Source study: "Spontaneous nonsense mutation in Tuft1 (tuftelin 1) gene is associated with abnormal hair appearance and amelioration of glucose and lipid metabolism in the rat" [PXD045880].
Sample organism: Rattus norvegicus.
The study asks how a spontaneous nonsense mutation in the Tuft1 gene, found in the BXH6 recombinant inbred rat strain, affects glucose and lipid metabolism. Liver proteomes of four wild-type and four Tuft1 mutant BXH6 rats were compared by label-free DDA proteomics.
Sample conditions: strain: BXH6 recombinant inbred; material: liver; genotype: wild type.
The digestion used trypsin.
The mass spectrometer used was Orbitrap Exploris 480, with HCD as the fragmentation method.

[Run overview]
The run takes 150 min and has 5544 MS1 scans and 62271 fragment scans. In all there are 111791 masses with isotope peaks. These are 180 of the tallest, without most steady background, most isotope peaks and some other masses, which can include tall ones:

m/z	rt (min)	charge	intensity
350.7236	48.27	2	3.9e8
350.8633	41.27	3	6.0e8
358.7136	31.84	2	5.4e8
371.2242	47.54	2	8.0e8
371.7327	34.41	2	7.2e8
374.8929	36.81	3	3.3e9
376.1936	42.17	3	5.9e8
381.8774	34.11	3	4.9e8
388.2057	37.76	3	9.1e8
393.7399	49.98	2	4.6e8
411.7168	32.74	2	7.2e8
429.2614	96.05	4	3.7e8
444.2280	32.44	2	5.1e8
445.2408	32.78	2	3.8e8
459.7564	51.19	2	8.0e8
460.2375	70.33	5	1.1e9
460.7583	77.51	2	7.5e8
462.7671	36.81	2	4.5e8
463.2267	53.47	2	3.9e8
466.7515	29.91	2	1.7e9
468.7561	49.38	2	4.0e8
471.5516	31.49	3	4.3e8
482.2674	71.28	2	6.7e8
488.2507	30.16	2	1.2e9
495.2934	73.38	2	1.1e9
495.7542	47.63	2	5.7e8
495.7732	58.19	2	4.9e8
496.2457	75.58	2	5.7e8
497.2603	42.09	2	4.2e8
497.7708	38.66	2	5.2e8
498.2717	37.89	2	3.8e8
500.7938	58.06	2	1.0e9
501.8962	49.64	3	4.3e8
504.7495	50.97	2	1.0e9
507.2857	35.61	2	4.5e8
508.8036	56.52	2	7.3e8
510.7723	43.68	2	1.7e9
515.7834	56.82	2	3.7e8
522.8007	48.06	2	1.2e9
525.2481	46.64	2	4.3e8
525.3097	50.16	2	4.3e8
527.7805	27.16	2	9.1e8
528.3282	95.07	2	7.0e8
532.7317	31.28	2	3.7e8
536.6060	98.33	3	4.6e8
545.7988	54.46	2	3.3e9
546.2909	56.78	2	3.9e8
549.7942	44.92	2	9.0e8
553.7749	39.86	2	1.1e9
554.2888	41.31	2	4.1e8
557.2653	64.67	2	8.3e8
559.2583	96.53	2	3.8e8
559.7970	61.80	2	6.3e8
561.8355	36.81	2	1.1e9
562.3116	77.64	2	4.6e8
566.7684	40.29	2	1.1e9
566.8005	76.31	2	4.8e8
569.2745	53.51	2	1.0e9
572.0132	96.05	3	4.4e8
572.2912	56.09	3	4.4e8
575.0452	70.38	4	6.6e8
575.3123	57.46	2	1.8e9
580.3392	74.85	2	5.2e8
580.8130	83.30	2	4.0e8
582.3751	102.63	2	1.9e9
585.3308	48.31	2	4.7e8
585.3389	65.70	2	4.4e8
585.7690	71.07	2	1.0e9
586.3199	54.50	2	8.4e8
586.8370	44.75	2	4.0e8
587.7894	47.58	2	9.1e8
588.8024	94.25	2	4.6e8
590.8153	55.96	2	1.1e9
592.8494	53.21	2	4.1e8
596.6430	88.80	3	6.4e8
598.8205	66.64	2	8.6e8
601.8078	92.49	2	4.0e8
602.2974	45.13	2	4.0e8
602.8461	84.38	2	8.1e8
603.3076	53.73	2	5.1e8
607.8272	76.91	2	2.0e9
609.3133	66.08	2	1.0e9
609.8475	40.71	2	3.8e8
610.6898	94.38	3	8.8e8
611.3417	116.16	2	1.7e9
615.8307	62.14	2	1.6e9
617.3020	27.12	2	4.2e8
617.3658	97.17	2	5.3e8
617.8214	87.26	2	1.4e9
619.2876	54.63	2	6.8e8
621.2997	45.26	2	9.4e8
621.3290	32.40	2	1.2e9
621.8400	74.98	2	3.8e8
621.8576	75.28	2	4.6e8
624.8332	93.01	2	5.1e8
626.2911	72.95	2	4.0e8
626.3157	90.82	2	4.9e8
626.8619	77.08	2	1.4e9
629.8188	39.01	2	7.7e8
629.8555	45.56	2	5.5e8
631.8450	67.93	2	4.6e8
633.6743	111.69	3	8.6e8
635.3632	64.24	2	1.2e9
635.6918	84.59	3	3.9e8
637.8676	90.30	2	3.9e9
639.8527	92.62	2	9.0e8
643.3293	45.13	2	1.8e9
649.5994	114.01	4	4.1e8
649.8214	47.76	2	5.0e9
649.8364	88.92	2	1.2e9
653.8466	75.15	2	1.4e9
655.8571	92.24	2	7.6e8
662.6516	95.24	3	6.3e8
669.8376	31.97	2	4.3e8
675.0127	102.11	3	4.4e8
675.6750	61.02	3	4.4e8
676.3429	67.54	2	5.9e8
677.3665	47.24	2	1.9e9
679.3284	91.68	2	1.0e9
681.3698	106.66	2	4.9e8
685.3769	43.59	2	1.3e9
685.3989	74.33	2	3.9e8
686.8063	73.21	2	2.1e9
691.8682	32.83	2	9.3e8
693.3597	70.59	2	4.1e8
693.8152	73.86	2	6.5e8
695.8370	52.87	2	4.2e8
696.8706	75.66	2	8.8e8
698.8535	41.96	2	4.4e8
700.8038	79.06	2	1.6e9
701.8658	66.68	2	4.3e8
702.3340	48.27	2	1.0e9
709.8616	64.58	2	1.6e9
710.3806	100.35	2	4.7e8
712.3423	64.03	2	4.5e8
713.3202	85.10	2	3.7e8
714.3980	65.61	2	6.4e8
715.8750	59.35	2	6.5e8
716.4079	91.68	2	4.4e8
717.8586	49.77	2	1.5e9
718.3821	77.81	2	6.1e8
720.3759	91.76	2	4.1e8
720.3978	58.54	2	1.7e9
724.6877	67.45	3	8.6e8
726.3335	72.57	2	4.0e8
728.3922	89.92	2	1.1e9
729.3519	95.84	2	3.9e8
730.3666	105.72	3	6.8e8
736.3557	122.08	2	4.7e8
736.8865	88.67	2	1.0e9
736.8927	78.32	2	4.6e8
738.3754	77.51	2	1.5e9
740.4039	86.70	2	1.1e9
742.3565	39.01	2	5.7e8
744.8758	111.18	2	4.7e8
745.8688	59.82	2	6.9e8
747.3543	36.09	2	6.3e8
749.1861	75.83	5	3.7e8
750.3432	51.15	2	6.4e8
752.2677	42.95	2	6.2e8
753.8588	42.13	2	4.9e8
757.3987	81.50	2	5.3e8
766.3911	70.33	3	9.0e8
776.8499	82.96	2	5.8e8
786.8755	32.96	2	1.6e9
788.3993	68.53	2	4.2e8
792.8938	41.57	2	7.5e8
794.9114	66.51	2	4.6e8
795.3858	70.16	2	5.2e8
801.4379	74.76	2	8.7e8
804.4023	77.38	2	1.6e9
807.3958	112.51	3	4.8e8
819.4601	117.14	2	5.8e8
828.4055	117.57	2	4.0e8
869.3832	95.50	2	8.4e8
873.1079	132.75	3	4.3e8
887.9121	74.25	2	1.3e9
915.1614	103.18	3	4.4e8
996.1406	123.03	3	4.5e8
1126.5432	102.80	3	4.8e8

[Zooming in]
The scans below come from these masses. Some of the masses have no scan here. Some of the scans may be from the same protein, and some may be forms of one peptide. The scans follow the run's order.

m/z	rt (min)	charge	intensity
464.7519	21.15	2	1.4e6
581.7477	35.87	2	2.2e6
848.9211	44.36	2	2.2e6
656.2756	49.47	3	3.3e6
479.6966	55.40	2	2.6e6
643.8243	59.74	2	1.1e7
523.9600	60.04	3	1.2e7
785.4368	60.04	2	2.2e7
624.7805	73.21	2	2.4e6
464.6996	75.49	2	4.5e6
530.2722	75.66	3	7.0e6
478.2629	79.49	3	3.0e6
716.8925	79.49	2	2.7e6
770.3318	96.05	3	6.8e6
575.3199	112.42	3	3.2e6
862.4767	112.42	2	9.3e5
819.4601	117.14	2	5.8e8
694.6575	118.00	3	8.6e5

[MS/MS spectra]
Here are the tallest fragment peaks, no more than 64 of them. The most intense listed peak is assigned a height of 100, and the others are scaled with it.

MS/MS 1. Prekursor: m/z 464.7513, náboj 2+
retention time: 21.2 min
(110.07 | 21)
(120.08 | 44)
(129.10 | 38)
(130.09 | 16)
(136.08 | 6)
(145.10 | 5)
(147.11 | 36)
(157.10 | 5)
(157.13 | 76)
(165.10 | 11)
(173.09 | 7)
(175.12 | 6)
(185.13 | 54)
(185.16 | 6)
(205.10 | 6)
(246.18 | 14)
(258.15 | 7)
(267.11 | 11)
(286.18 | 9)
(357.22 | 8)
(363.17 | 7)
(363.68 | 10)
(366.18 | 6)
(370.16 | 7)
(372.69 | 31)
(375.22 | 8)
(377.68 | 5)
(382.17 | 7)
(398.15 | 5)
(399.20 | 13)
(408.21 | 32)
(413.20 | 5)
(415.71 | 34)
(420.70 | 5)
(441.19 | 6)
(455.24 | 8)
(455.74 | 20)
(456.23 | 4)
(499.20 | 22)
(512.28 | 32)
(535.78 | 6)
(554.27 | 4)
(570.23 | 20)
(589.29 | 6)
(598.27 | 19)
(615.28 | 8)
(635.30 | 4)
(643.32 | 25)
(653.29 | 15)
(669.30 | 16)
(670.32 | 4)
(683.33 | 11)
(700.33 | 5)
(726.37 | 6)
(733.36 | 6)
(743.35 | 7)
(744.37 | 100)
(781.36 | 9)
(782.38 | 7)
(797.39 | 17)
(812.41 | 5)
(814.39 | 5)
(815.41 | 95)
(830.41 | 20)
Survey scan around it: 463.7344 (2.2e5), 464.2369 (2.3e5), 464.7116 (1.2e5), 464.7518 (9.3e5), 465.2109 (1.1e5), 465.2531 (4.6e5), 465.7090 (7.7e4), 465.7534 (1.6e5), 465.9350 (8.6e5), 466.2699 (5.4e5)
Match: IATMHEVK - high, 99%
From: Elongation factor G, mitochondrial (Gfm1, Q07803)
Ion assignments: 110.07 is imm. H, 129.10 is y1-H2O+, 130.09 is y1-NH3+, 145.10 is AT-CO internal, 147.11 is y1+, 157.13 is a2+, 173.09 is AT internal, 185.13 is b2+, 246.18 is y2+, 267.11 is HE internal, 286.18 is b3+, 357.22 is y3-H2O+, 363.68 is y6-H2O++, 366.18 is HEV internal, 370.16 is TMH internal, 372.69 is y6++, 375.22 is y3+, 398.15 is MHE internal, 399.20 is b4-H2O+, 408.21 is y7++, 441.19 is ATMH internal, 455.74 is prec-H2O++, 499.20 is TMHE internal, 512.28 is y4+, 554.27 is b5+, 643.32 is y5+, 683.33 is b6+, 726.37 is y6-H2O+, 744.37 is y6+, 782.38 is b7+, 797.39 is y7-H2O+, 815.41 is y7+

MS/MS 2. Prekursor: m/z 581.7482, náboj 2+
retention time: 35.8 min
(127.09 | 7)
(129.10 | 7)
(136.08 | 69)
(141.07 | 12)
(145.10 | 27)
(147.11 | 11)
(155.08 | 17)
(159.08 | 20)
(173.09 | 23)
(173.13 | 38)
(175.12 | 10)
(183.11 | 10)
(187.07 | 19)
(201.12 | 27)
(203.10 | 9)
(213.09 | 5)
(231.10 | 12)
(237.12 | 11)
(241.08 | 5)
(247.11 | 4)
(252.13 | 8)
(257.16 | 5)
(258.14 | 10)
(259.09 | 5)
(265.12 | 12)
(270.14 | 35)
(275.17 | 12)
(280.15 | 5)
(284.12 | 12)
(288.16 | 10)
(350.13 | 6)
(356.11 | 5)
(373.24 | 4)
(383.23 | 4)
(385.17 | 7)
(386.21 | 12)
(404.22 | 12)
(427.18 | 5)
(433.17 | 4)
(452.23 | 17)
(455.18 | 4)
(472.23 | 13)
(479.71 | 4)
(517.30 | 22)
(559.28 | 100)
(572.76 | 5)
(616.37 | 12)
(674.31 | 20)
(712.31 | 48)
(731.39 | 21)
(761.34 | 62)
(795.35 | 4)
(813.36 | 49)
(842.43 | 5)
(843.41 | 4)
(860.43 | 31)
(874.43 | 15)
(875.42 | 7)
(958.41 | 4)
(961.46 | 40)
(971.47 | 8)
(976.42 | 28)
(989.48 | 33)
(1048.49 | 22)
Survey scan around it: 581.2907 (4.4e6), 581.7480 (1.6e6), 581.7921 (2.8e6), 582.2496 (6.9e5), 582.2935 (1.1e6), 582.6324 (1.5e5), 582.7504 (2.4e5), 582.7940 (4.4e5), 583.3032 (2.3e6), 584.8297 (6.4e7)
Match: GEYTMEYNR - high, 99%
From: Elongation factor G, mitochondrial (Gfm1, Q07803)
Ion assignments: 136.08 is imm. Y, 159.08 is a2+, 175.12 is y1+, 187.07 is b2+, 350.13 is b3+, 433.17 is b4-H2O+, 452.23 is y3+, 479.71 is y7-H2O++, 712.31 is y5+, 795.35 is y6-H2O+, 813.36 is y6+, 958.41 is y7-H2O+, 976.42 is y7+
Another precursor seems to contribute: ATEEDVLEQK, 2+, precursor 581.29. Ions: 147.11 is y1+, 173.09 is b2+, 275.17 is y2+, 404.22 is y3+, 517.30 is y4+, 616.37 is y5+, 731.39 is y6+, 860.43 is y7+, 989.48 is y8+

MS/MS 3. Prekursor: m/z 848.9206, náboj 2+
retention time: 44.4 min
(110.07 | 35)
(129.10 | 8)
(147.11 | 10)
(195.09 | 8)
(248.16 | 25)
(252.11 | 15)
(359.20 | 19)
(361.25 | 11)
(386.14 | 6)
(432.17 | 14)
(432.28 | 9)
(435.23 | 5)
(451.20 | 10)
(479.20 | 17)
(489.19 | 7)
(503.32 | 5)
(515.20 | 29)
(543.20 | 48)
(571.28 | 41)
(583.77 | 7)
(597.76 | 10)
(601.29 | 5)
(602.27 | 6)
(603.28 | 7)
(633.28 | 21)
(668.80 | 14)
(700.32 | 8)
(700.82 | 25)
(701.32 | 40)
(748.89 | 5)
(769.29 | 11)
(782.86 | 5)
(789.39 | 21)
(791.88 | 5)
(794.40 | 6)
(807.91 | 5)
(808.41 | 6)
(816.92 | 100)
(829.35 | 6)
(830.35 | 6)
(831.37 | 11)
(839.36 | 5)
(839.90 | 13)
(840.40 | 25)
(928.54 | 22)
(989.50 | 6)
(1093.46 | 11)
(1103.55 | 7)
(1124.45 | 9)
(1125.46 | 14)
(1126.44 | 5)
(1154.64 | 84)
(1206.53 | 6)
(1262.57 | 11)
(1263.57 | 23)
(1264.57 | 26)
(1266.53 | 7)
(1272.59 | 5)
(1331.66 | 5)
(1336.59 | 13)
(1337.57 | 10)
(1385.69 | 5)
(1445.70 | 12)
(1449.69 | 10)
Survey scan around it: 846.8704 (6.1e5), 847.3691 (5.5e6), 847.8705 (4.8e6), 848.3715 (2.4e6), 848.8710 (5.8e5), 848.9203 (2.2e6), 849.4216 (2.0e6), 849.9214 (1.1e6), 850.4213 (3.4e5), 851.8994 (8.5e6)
Match: SNM(+15.99)GHPEPASGLAALTK - fairly high, 90%
From: Fatty acid synthase (Fasn, P12785)
Ion assignments: 110.07 is imm. H, 129.10 is y1-H2O+, 147.11 is y1+, 248.16 is y2+, 361.25 is y3+, 432.28 is y4+, 479.20 is b5-CH4SO+, 503.32 is y5+, 515.20 is a5+, 543.20 is b5+, 597.76 is b12++, 633.28 is b13++, 668.80 is b14++, 769.29 is b7+, 816.92 is prec-CH4SO++, 840.40 is prec-NH3++, 928.54 is y10+, 1154.64 is y12+, 1272.59 is b14-CH4SO+, 1336.59 is b14+, 1385.69 is b15-CH4SO+, 1449.69 is b15+

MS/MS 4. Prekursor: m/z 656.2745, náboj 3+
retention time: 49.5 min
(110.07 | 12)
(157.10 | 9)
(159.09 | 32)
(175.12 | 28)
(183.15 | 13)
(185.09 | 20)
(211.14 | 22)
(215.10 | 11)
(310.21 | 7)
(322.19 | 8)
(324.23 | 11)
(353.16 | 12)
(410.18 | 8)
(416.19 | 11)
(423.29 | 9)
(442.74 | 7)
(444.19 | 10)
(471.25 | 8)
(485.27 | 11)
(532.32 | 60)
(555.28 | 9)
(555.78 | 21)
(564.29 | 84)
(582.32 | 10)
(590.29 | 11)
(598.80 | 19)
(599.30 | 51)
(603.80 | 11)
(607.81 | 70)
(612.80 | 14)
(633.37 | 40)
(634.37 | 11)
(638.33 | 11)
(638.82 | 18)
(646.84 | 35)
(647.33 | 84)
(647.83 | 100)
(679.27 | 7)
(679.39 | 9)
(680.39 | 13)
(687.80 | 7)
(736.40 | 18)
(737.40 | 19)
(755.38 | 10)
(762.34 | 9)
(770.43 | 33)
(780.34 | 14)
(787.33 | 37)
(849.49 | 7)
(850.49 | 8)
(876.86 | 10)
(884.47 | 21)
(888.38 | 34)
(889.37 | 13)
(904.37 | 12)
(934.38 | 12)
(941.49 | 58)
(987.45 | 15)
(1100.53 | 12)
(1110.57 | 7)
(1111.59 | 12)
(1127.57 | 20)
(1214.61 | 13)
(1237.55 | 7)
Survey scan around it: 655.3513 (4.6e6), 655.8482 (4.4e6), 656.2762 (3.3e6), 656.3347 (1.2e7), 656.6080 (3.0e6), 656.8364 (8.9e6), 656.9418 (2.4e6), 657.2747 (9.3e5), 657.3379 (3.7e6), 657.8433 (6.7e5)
Match: VDC(+45.99)TQHYAVC(+45.99)SEHQVR - fairly high, 90%
From: protein disulfide-isomerase (Txndc5, A0ABK0M279)
Ion assignments: 110.07 is imm. H, 175.12 is y1+, 215.10 is b2+, 687.80 is y11++, 755.38 is y6+, 876.86 is y14++, 904.37 is y7+, 934.38 is y15++, 1237.55 is y10+

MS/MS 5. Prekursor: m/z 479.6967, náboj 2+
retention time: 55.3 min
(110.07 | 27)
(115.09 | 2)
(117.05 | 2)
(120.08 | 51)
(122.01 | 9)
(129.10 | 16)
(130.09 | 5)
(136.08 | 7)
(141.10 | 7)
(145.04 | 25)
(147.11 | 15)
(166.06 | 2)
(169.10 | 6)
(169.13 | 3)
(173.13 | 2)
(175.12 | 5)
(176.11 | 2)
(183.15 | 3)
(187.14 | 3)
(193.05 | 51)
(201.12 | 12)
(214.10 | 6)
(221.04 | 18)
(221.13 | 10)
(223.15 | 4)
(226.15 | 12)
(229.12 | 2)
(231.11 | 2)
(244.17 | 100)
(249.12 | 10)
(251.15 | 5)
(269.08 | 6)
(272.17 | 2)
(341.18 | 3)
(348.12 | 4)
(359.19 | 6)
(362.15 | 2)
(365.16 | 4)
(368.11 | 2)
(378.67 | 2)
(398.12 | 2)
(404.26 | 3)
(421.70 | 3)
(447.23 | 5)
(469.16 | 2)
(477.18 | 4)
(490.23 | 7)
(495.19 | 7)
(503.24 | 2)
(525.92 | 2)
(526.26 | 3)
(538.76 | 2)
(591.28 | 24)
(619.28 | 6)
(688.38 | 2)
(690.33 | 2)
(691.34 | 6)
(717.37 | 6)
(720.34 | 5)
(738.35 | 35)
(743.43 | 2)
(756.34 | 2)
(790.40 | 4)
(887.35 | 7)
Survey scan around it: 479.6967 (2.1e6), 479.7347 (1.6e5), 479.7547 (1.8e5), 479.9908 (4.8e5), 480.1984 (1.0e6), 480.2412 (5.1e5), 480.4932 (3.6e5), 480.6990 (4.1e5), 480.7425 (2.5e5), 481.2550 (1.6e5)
Match: AC(+45.99)FTMDPK - high, 99%
From: Valine--tRNA ligase (Vars1, Q04462)
Ion assignments: 120.08 is imm. F, 129.10 is y1-H2O+, 130.09 is y1-NH3+, 147.11 is y1+, 193.05 is a2+, 221.04 is b2+, 221.13 is FT-CO internal, 226.15 is y2-H2O+, 231.11 is FT-H2O internal, 244.17 is y2+, 249.12 is FT internal, 341.18 is y3-H2O+, 348.12 is TMD internal, 359.19 is y3+, 368.11 is b3+, 398.12 is C(+45.99)FT internal, 469.16 is b4+, 490.23 is y4+, 495.19 is FTMD internal, 591.28 is y5+, 720.34 is y6-H2O+, 738.35 is y6+, 887.35 is y7+

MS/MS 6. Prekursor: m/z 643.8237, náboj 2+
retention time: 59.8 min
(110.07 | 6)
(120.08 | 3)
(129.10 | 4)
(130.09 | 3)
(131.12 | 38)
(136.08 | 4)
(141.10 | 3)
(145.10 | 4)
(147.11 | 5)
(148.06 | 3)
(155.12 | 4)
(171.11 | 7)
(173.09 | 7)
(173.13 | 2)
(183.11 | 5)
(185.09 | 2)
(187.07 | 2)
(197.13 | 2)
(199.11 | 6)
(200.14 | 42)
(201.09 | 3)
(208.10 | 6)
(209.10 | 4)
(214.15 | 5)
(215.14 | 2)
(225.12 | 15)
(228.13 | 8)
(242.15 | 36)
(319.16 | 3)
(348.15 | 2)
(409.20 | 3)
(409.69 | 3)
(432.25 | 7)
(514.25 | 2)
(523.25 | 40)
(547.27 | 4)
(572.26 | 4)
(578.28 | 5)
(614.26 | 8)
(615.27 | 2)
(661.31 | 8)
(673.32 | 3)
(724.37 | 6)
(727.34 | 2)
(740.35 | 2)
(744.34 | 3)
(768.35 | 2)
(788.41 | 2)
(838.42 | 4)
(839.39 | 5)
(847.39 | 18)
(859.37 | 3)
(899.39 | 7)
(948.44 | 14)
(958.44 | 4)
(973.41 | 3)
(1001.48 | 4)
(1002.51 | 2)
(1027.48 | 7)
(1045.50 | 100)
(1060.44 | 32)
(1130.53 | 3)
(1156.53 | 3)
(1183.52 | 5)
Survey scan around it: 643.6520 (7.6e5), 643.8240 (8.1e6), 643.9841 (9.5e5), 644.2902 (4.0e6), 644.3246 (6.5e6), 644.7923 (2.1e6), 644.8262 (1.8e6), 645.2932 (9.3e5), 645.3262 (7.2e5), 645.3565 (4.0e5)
Match: LQPTWNDLGDK - high, 99%
From: protein disulfide-isomerase (Txndc5, A0ABK0M279)
Ion assignments: 129.10 is y1-H2O+, 130.09 is y1-NH3+, 147.11 is y1+, 171.11 is LG internal, 199.11 is PT internal, 214.15 is a2+, 225.12 is b2-NH3+, 242.15 is b2+, 319.16 is y3+, 432.25 is y4+, 514.25 is y9-H2O++, 523.25 is y9++, 547.27 is y5+, 578.28 is y10-H2O++, 614.26 is PTWND internal, 661.31 is y6+, 727.34 is PTWNDL internal, 847.39 is y7+, 948.44 is y8+, 1027.48 is y9-H2O+, 1045.50 is y9+, 1156.53 is y10-NH3+
Another precursor seems to contribute: NISNDATYC(+45.99)IK, 2+, precursor 644.29. Ions: 228.13 is b2+, 409.20 is y3+, 572.26 is y4+, 615.27 is b6+, 744.34 is y6+, 973.41 is y8+, 1060.44 is y9+

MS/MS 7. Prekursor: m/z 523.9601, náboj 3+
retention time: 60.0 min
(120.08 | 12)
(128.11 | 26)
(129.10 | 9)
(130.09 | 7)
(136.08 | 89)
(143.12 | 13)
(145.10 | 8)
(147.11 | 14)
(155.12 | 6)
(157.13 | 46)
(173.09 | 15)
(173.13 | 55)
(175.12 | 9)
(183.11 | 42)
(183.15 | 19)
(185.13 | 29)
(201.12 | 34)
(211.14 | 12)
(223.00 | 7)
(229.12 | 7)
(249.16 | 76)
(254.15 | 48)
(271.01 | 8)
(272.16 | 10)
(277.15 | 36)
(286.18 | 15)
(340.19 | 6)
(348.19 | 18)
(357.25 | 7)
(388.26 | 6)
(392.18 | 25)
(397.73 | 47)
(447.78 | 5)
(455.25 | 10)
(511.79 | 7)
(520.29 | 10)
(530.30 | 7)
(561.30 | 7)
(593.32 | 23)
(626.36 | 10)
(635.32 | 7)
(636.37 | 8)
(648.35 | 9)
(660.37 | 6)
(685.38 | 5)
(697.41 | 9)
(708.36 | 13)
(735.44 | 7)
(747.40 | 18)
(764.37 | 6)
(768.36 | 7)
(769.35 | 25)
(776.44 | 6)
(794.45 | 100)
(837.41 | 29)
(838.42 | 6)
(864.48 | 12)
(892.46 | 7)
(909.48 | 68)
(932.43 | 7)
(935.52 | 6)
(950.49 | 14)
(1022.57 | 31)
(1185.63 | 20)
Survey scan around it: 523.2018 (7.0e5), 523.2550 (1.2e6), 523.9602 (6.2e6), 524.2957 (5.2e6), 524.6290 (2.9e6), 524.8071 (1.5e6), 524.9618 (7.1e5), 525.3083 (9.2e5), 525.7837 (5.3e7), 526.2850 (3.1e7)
Match: VTAIYIDPATHLQK - high, 99%
From: Fatty acid synthase (Fasn, P12785)
Ion assignments: 129.10 is y1-H2O+, 130.09 is y1-NH3+, 136.08 is imm. Y, 145.10 is TA-CO internal, 147.11 is y1+, 157.13 is AI-CO internal, 173.09 is TA internal, 173.13 is a2+, 183.11 is b2-H2O+, 185.13 is AI internal, 201.12 is b2+, 229.12 is ID internal, 249.16 is IY-CO internal, 254.15 is b3-H2O+, 272.16 is b3+, 277.15 is IY internal, 286.18 is TAI internal, 348.19 is AIY internal, 388.26 is y3+, 392.18 is YID internal, 397.73 is y7++, 455.25 is y8++, 511.79 is y9++, 520.29 is PATHL internal, 530.30 is b5-H2O+, 593.32 is y10++, 626.36 is y5+, 648.35 is b12++, 685.38 is y12++, 776.44 is y7-H2O+, 794.45 is y7+, 909.48 is y8+, 1022.57 is y9+, 1185.63 is y10+

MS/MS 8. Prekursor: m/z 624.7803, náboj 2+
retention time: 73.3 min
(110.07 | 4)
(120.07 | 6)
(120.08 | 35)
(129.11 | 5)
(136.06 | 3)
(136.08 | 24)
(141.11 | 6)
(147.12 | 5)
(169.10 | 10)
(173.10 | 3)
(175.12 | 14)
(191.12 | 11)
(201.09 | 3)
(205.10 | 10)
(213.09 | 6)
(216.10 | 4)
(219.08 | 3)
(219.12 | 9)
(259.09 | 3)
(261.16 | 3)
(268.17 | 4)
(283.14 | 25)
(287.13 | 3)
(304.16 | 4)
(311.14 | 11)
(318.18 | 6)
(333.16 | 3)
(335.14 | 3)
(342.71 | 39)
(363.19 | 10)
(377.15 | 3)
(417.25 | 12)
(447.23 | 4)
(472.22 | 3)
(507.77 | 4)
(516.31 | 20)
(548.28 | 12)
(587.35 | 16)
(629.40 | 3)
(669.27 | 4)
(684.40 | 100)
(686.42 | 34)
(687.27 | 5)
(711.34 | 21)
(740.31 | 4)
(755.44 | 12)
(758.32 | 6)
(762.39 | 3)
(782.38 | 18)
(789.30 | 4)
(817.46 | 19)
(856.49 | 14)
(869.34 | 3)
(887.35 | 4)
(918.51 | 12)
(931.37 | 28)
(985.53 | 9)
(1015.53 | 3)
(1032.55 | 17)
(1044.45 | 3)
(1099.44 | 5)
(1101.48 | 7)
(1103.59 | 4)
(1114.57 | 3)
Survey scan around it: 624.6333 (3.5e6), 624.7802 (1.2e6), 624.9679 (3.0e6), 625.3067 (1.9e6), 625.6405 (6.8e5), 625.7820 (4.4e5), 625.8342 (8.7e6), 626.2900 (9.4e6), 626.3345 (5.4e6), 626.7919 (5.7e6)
Match: FGLC(+45.99)AYTSQGR - high, 99%
From: Valine--tRNA ligase (Vars1, Q04462)
Ion assignments: 318.18 is b3+, 447.23 is y4+, 548.28 is y5+, 711.34 is y6+, 782.38 is y7+, 931.37 is y8+, 1044.45 is y9+, 1101.48 is y10+
Another precursor seems to contribute: YFAGTM(+15.99)AEETAPAVLER, 3+, precursor 624.63. Ions: 304.16 is y2+, 311.14 is b2+, 417.25 is y3+, 516.31 is y4+, 587.35 is y5+, 684.40 is y6+, 755.44 is y7+, 758.32 is b7+, 856.49 is y8+, 887.35 is b8+, 985.53 is y9+, 1114.57 is y10+

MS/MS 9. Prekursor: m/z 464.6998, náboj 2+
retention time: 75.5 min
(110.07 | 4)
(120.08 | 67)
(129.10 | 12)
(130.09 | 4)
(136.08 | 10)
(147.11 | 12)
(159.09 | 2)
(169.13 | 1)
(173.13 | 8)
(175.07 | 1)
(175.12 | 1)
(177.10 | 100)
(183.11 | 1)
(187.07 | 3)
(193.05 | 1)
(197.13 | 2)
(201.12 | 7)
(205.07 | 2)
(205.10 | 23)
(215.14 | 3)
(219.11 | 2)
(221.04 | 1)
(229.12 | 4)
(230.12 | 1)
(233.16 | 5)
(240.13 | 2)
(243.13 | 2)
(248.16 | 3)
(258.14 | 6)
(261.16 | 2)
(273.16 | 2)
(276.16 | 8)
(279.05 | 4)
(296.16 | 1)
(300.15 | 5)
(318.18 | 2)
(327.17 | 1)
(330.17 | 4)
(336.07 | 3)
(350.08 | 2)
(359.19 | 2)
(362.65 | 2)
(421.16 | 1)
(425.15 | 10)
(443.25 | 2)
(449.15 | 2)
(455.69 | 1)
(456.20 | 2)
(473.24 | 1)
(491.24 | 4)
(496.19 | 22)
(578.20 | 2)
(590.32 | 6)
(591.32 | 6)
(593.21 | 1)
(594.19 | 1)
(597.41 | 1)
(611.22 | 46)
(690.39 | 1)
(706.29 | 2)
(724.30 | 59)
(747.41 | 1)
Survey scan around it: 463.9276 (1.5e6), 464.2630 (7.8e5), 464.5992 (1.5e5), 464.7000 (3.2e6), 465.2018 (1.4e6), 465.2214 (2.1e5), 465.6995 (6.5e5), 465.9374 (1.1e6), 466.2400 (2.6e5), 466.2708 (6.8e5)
Match: GFLDAC(+45.99)EK - high, 99%
From: Elongation factor G, mitochondrial (Gfm1, Q07803)
Ion assignments: 120.08 is imm. F, 129.10 is y1-H2O+, 130.09 is y1-NH3+, 147.11 is y1+, 177.10 is a2+, 187.07 is DA internal, 193.05 is AC(+45.99)-CO internal, 205.10 is b2+, 221.04 is AC(+45.99) internal, 229.12 is LD internal, 233.16 is FL-CO internal, 258.14 is y2-H2O+, 261.16 is FL internal, 276.16 is y2+, 279.05 is C(+45.99)E internal, 300.15 is LDA internal, 318.18 is b3+, 336.07 is DAC(+45.99) internal, 350.08 is AC(+45.99)E internal, 362.65 is y6++, 425.15 is y3+, 449.15 is LDAC(+45.99) internal, 455.69 is prec-H2O++, 496.19 is y4+, 593.21 is y5-H2O+, 594.19 is y5-NH3+, 611.22 is y5+, 706.29 is y6-H2O+, 724.30 is y6+
Another precursor seems to contribute: TVELLSGVVDQTK, 3+, precursor 463.59. Ions: 201.12 is b2+, 248.16 is y2+, 330.17 is b3+, 443.25 is b4+, 491.24 is y4+, 590.32 is y5+

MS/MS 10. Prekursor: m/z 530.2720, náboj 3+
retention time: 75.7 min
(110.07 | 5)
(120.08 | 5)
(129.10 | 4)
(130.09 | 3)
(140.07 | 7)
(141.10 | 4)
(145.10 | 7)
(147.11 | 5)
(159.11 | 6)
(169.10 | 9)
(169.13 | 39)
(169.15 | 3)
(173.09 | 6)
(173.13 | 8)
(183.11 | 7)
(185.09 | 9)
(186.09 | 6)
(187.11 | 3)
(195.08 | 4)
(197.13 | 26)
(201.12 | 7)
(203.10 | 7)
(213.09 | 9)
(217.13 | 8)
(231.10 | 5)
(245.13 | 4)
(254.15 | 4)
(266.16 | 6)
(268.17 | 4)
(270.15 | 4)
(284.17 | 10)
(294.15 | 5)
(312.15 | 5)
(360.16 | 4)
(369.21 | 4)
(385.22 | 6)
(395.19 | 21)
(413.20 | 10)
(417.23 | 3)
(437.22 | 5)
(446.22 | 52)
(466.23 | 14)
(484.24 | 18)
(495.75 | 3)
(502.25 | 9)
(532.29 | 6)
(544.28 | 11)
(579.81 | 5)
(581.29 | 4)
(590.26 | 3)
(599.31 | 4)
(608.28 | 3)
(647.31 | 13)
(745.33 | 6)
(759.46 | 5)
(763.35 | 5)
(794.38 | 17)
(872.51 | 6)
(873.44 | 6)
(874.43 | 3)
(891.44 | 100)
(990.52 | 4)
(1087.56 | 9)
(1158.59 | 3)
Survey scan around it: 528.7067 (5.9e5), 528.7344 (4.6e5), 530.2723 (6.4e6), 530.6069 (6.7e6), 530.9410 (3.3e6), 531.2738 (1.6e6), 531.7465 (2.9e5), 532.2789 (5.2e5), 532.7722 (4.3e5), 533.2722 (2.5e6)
Match: ETVTAPVPFDFTHK - high, 99%
From: Elongation factor G, mitochondrial (Gfm1, Q07803)
Ion assignments: 110.07 is imm. H, 120.08 is imm. F, 129.10 is y1-H2O+, 130.09 is y1-NH3+, 141.10 is AP-CO internal, 145.10 is TA-CO internal, 147.11 is y1+, 169.10 is AP internal, 169.13 is PV-CO internal, 173.09 is TA internal, 173.13 is TV-CO internal, 183.11 is TV-H2O internal, 197.13 is PV internal, 201.12 is TV internal, 203.10 is a2+, 213.09 is b2-H2O+, 217.13 is PF-CO internal, 231.10 is b2+, 245.13 is PF internal, 268.17 is APV internal, 270.15 is TAP internal, 284.17 is y2+, 312.15 is b3-H2O+, 360.16 is PFD internal, 369.21 is VTAP internal, 385.22 is y3+, 413.20 is b4-H2O+, 437.22 is y7-H2O++, 446.22 is y7++, 484.24 is b5-H2O+, 495.75 is y8++, 502.25 is b5+, 532.29 is y4+, 544.28 is y9++, 579.81 is y10++, 581.29 is b6-H2O+, 599.31 is b6+, 608.28 is PFDFT internal, 647.31 is y5+, 745.33 is PFDFTH internal, 794.38 is y6+, 891.44 is y7+, 990.52 is y8+, 1087.56 is y9+, 1158.59 is y10+

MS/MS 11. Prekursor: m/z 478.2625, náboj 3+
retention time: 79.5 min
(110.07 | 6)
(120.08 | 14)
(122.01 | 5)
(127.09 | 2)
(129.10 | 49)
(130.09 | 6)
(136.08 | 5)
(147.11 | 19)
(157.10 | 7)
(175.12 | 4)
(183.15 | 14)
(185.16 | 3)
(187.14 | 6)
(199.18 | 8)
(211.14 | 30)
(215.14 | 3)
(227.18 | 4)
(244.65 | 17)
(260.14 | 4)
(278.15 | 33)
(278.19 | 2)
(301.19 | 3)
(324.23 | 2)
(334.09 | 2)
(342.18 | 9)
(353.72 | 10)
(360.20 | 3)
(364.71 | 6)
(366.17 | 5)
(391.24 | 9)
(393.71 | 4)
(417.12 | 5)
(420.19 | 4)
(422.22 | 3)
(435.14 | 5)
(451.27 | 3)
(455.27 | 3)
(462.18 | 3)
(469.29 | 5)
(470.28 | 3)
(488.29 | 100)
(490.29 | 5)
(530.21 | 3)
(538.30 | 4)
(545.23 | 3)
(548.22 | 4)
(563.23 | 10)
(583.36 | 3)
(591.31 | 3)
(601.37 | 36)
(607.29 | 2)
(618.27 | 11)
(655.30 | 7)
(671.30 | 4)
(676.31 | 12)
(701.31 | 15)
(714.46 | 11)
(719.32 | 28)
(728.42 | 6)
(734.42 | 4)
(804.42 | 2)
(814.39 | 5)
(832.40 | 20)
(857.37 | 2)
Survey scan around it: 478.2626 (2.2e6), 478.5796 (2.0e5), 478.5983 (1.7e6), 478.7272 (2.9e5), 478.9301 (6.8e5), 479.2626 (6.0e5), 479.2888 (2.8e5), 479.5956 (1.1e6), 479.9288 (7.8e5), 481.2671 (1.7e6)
Match: GVKPSC(+45.99)TIIPLMK - high, 99%
From: Fatty acid synthase (Fasn, P12785)
Ion assignments: 129.10 is a2+, 130.09 is y1-NH3+, 147.11 is y1+, 157.10 is b2+, 183.15 is IP-CO internal, 187.14 is TI-CO internal, 199.18 is II-CO internal, 211.14 is IP internal, 215.14 is TI internal, 227.18 is II internal, 244.65 is y4++, 260.14 is y2-H2O+, 278.15 is y2+, 301.19 is y5++, 334.09 is PSC(+45.99) internal, 342.18 is PLM internal, 391.24 is y3+, 435.14 is PSC(+45.99)T internal, 451.27 is b5-H2O+, 455.27 is IPLM internal, 462.18 is KPSC(+45.99) internal, 470.28 is y4-H2O+, 488.29 is y4+, 548.22 is PSC(+45.99)TI internal, 601.37 is y5+, 618.27 is b6+, 701.31 is b7-H2O+, 714.46 is y6+, 719.32 is b7+, 804.42 is a8+, 814.39 is b8-H2O+, 832.40 is b8+

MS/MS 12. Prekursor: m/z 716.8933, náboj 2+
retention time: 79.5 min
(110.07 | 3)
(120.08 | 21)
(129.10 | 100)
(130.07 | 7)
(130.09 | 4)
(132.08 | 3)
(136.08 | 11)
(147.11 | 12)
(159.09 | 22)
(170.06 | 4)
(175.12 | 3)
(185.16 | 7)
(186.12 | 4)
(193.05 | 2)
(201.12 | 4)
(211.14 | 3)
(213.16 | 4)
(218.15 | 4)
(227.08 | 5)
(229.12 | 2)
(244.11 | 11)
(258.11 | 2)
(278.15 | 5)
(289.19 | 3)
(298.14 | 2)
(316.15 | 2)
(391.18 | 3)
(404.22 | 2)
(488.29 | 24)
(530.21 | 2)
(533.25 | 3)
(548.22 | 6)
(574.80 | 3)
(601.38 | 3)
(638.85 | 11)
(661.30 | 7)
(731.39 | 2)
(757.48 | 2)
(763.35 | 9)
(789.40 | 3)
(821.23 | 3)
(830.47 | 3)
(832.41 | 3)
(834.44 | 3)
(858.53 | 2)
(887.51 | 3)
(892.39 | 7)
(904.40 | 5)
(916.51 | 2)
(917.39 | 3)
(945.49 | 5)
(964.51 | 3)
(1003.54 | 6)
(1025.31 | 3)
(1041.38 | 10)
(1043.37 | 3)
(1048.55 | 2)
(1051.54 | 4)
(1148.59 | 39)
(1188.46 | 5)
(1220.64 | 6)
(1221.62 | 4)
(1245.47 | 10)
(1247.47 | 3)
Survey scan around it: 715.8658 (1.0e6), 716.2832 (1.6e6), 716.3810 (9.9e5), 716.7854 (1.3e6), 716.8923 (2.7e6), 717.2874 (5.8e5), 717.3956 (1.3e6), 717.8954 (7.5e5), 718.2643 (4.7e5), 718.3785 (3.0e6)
Same neutral mass as scan 11, at another charge and at about the same time. Shared peaks include that scan's b8+, y1+, y2+ and y4+.
Match: GVKPSC(+45.99)TIIPLMK - high, 99%
From: Fatty acid synthase (Fasn, P12785)
Ion assignments: 129.10 is a2+, 130.09 is y1-NH3+, 147.11 is y1+, 211.14 is IP internal, 278.15 is y2+, 488.29 is y4+, 548.22 is PSC(+45.99)TI internal, 574.80 is y10++, 638.85 is y11++, 661.30 is PSC(+45.99)TII internal, 832.41 is b8+, 945.49 is b9+, 964.51 is y8+, 1051.54 is y9+, 1148.59 is y10+
Another precursor seems to contribute: WGFC(+45.99)ETEEDAAK, 2+, precursor 716.28. Ions: 218.15 is y2+, 244.11 is b2+, 289.19 is y3+, 391.18 is b3+, 404.22 is y4+, 533.25 is y5+, 763.35 is y7+, 892.39 is y8+, 1041.38 is y9+, 1188.46 is y10+, 1245.47 is y11+

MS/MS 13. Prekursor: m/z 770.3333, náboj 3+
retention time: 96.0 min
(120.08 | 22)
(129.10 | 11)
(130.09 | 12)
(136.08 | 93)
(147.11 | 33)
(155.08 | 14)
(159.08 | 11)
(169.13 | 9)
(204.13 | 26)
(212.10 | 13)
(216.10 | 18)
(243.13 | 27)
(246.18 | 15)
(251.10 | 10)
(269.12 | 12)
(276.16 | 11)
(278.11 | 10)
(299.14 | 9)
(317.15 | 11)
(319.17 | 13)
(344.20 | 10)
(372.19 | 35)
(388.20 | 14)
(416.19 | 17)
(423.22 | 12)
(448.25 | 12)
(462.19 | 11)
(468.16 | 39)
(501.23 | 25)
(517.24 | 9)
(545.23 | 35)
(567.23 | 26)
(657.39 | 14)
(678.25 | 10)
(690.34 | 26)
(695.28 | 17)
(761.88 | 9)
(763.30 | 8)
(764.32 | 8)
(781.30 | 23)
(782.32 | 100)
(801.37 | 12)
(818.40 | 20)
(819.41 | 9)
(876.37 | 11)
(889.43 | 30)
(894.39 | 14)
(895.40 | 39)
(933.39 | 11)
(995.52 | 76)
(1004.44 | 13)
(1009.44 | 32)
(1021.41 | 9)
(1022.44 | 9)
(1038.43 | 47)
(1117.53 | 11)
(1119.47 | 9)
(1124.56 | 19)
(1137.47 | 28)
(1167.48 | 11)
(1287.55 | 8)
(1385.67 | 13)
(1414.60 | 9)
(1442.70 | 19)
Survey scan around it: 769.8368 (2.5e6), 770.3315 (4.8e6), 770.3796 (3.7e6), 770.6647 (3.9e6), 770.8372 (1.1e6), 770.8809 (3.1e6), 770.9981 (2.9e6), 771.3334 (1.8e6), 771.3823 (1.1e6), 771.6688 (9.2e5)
Match: TGGTYGEDLGADYNLSQVC(+45.99)DGK - high, 99%
From: Fatty acid synthase (Fasn, P12785)
Ion assignments: 129.10 is y1-H2O+, 130.09 is y1-NH3+, 136.08 is imm. Y, 147.11 is y1+, 159.08 is b2+, 204.13 is y2+, 216.10 is b3+, 278.11 is YN internal, 299.14 is b4-H2O+, 317.15 is b4+, 319.17 is y3+, 462.19 is b5-H2O+, 468.16 is y4+, 567.23 is y5+, 678.25 is y6-NH3+, 695.28 is y6+, 764.32 is prec-H2O+++, 781.30 is b8+, 782.32 is y7+, 876.37 is b9-H2O+, 894.39 is b9+, 895.40 is y8+, 933.39 is b10-H2O+, 1004.44 is b11-H2O+, 1009.44 is y9+, 1022.44 is b11+, 1038.43 is y19-H2O++, 1137.47 is b12+

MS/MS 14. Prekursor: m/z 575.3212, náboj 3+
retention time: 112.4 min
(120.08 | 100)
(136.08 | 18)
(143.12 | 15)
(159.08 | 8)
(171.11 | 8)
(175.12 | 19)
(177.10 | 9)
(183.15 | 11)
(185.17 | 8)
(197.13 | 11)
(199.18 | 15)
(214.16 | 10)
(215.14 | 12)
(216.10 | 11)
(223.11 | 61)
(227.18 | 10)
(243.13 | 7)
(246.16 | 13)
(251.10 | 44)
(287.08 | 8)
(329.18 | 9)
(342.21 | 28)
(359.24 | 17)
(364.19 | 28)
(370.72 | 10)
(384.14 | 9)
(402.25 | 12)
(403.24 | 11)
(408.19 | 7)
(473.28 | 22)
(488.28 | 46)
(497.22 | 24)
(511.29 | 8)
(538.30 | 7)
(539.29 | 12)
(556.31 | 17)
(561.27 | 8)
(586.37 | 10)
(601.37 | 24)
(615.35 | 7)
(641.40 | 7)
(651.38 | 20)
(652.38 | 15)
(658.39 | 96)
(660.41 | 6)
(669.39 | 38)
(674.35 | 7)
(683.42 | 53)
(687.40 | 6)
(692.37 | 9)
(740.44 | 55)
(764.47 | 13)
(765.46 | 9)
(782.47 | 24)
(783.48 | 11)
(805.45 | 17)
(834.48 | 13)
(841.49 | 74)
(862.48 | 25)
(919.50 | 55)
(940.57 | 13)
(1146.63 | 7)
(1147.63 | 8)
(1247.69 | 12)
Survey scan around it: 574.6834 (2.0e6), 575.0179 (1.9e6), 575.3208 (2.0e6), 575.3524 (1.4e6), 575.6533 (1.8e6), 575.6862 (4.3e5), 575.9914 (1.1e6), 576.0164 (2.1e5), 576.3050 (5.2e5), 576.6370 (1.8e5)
Match: SYIITGGLGGFGLELAR - high, 99%
From: Fatty acid synthase (Fasn, P12785)
Ion assignments: 120.08 is imm. F, 136.08 is imm. Y, 143.12 is GL-CO internal, 159.08 is TG internal, 171.11 is GL internal, 175.12 is y1+, 197.13 is IT-H2O internal, 199.18 is II-CO internal, 215.14 is IT internal, 216.10 is TGG internal, 223.11 is a2+, 227.18 is II internal, 243.13 is LE internal, 246.16 is y2+, 251.10 is b2+, 329.18 is ITGG internal, 342.21 is y3-NH3+, 359.24 is y3+, 364.19 is b3+, 403.24 is y7++, 488.28 is y4+, 601.37 is y5+, 615.35 is y13-H2O++, 658.39 is y6+, 674.35 is b7-H2O+, 692.37 is b7+, 805.45 is b8+, 834.48 is a9+, 862.48 is b9+, 919.50 is b10+, 1146.63 is y12+, 1147.63 is y12+ M+1, 1247.69 is y13+
Another precursor seems to contribute: QLGSGLLLVTGPLALNR, 3+, precursor 574.68. Ions: 402.25 is y3+, 473.28 is y4+, 586.37 is y5+, 669.39 is b7+, 683.42 is y6+, 740.44 is y7+, 841.49 is y8+, 940.57 is y9+

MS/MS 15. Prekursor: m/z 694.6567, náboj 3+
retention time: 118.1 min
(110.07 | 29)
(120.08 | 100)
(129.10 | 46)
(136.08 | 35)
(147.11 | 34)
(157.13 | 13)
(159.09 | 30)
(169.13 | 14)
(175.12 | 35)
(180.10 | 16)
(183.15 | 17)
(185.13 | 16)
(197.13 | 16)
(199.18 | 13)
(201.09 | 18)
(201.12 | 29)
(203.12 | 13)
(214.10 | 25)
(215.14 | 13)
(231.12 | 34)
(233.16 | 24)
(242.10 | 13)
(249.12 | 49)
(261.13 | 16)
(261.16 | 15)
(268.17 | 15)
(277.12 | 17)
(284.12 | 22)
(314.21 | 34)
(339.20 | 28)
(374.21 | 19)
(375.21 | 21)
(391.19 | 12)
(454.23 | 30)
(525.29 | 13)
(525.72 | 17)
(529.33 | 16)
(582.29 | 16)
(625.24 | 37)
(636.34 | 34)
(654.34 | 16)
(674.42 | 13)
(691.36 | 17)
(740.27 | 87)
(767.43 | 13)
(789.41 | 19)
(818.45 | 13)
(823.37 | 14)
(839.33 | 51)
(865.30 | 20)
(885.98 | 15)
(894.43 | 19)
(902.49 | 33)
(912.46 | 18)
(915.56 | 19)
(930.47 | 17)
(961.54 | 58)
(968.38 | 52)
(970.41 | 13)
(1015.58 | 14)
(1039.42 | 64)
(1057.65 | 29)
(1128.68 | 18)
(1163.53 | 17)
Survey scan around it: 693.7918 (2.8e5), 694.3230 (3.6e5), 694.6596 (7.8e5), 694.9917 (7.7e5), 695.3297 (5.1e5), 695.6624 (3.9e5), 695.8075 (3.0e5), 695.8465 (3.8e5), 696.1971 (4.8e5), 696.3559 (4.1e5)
Match: EFPGLADVTIAEVDC(+45.99)TAER - fairly high, 90%
From: protein disulfide-isomerase (Txndc5, A0ABK0M279)
Ion assignments: 120.08 is imm. F, 175.12 is y1+, 249.12 is a2+, 268.17 is PGL internal, 277.12 is b2+, 314.21 is VTI internal, 339.20 is PGLA internal, 454.23 is PGLAD internal, 625.24 is y5+, 740.27 is y6+, 839.33 is y7+, 894.43 is y17-H2O++, 912.46 is b9-H2O+, 930.47 is b9+, 968.38 is y8+, 1039.42 is y9+

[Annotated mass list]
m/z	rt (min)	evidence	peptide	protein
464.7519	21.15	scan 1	IATMHEVK	Gfm1
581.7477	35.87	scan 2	GEYTMEYNR	Gfm1
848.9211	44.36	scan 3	SNM(+15.99)GHPEPASGLAALTK	Fasn
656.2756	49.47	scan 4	VDC(+45.99)TQHYAVC(+45.99)SEHQVR	Txndc5
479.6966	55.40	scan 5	AC(+45.99)FTMDPK	Vars1
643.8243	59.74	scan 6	LQPTWNDLGDK	Txndc5
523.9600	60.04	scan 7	VTAIYIDPATHLQK	Fasn
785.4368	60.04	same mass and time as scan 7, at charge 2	VTAIYIDPATHLQK	Fasn
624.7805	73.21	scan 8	FGLC(+45.99)AYTSQGR	Vars1
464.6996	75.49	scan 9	GFLDAC(+45.99)EK	Gfm1
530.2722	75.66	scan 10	ETVTAPVPFDFTHK	Gfm1
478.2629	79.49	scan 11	GVKPSC(+45.99)TIIPLMK	Fasn
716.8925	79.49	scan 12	GVKPSC(+45.99)TIIPLMK	Fasn
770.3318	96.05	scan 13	TGGTYGEDLGADYNLSQVC(+45.99)DGK	Fasn
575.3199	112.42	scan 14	SYIITGGLGGFGLELAR	Fasn
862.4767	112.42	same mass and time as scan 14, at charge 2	SYIITGGLGGFGLELAR	Fasn
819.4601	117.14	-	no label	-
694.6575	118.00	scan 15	EFPGLADVTIAEVDC(+45.99)TAER	Txndc5

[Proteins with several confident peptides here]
- Scans 1, 2, 9 and 10: 4 peptides of Elongation factor G, mitochondrial (Gfm1, Q07803). These scans cover residues 74-81, 527-540, 589-596 and 711-719 of its 751 residues.
- Scans 3, 7, 11, 12, 13 and 14: 5 peptides of Fatty acid synthase (Fasn, P12785). These scans cover residues 327-343, 774-786, 1053-1066, 1880-1896 and 2444-2465 of its 2505 residues.
- Scans 4, 6 and 15: 3 peptides of protein disulfide-isomerase (Txndc5, A0ABK0M279). These scans cover residues 96-106, 246-261 and 367-385 of its 432 residues.
- Scans 5 and 8: 2 peptides of Valine--tRNA ligase (Vars1, Q04462). These scans cover residues 443-450 and 924-934 of its 1264 residues.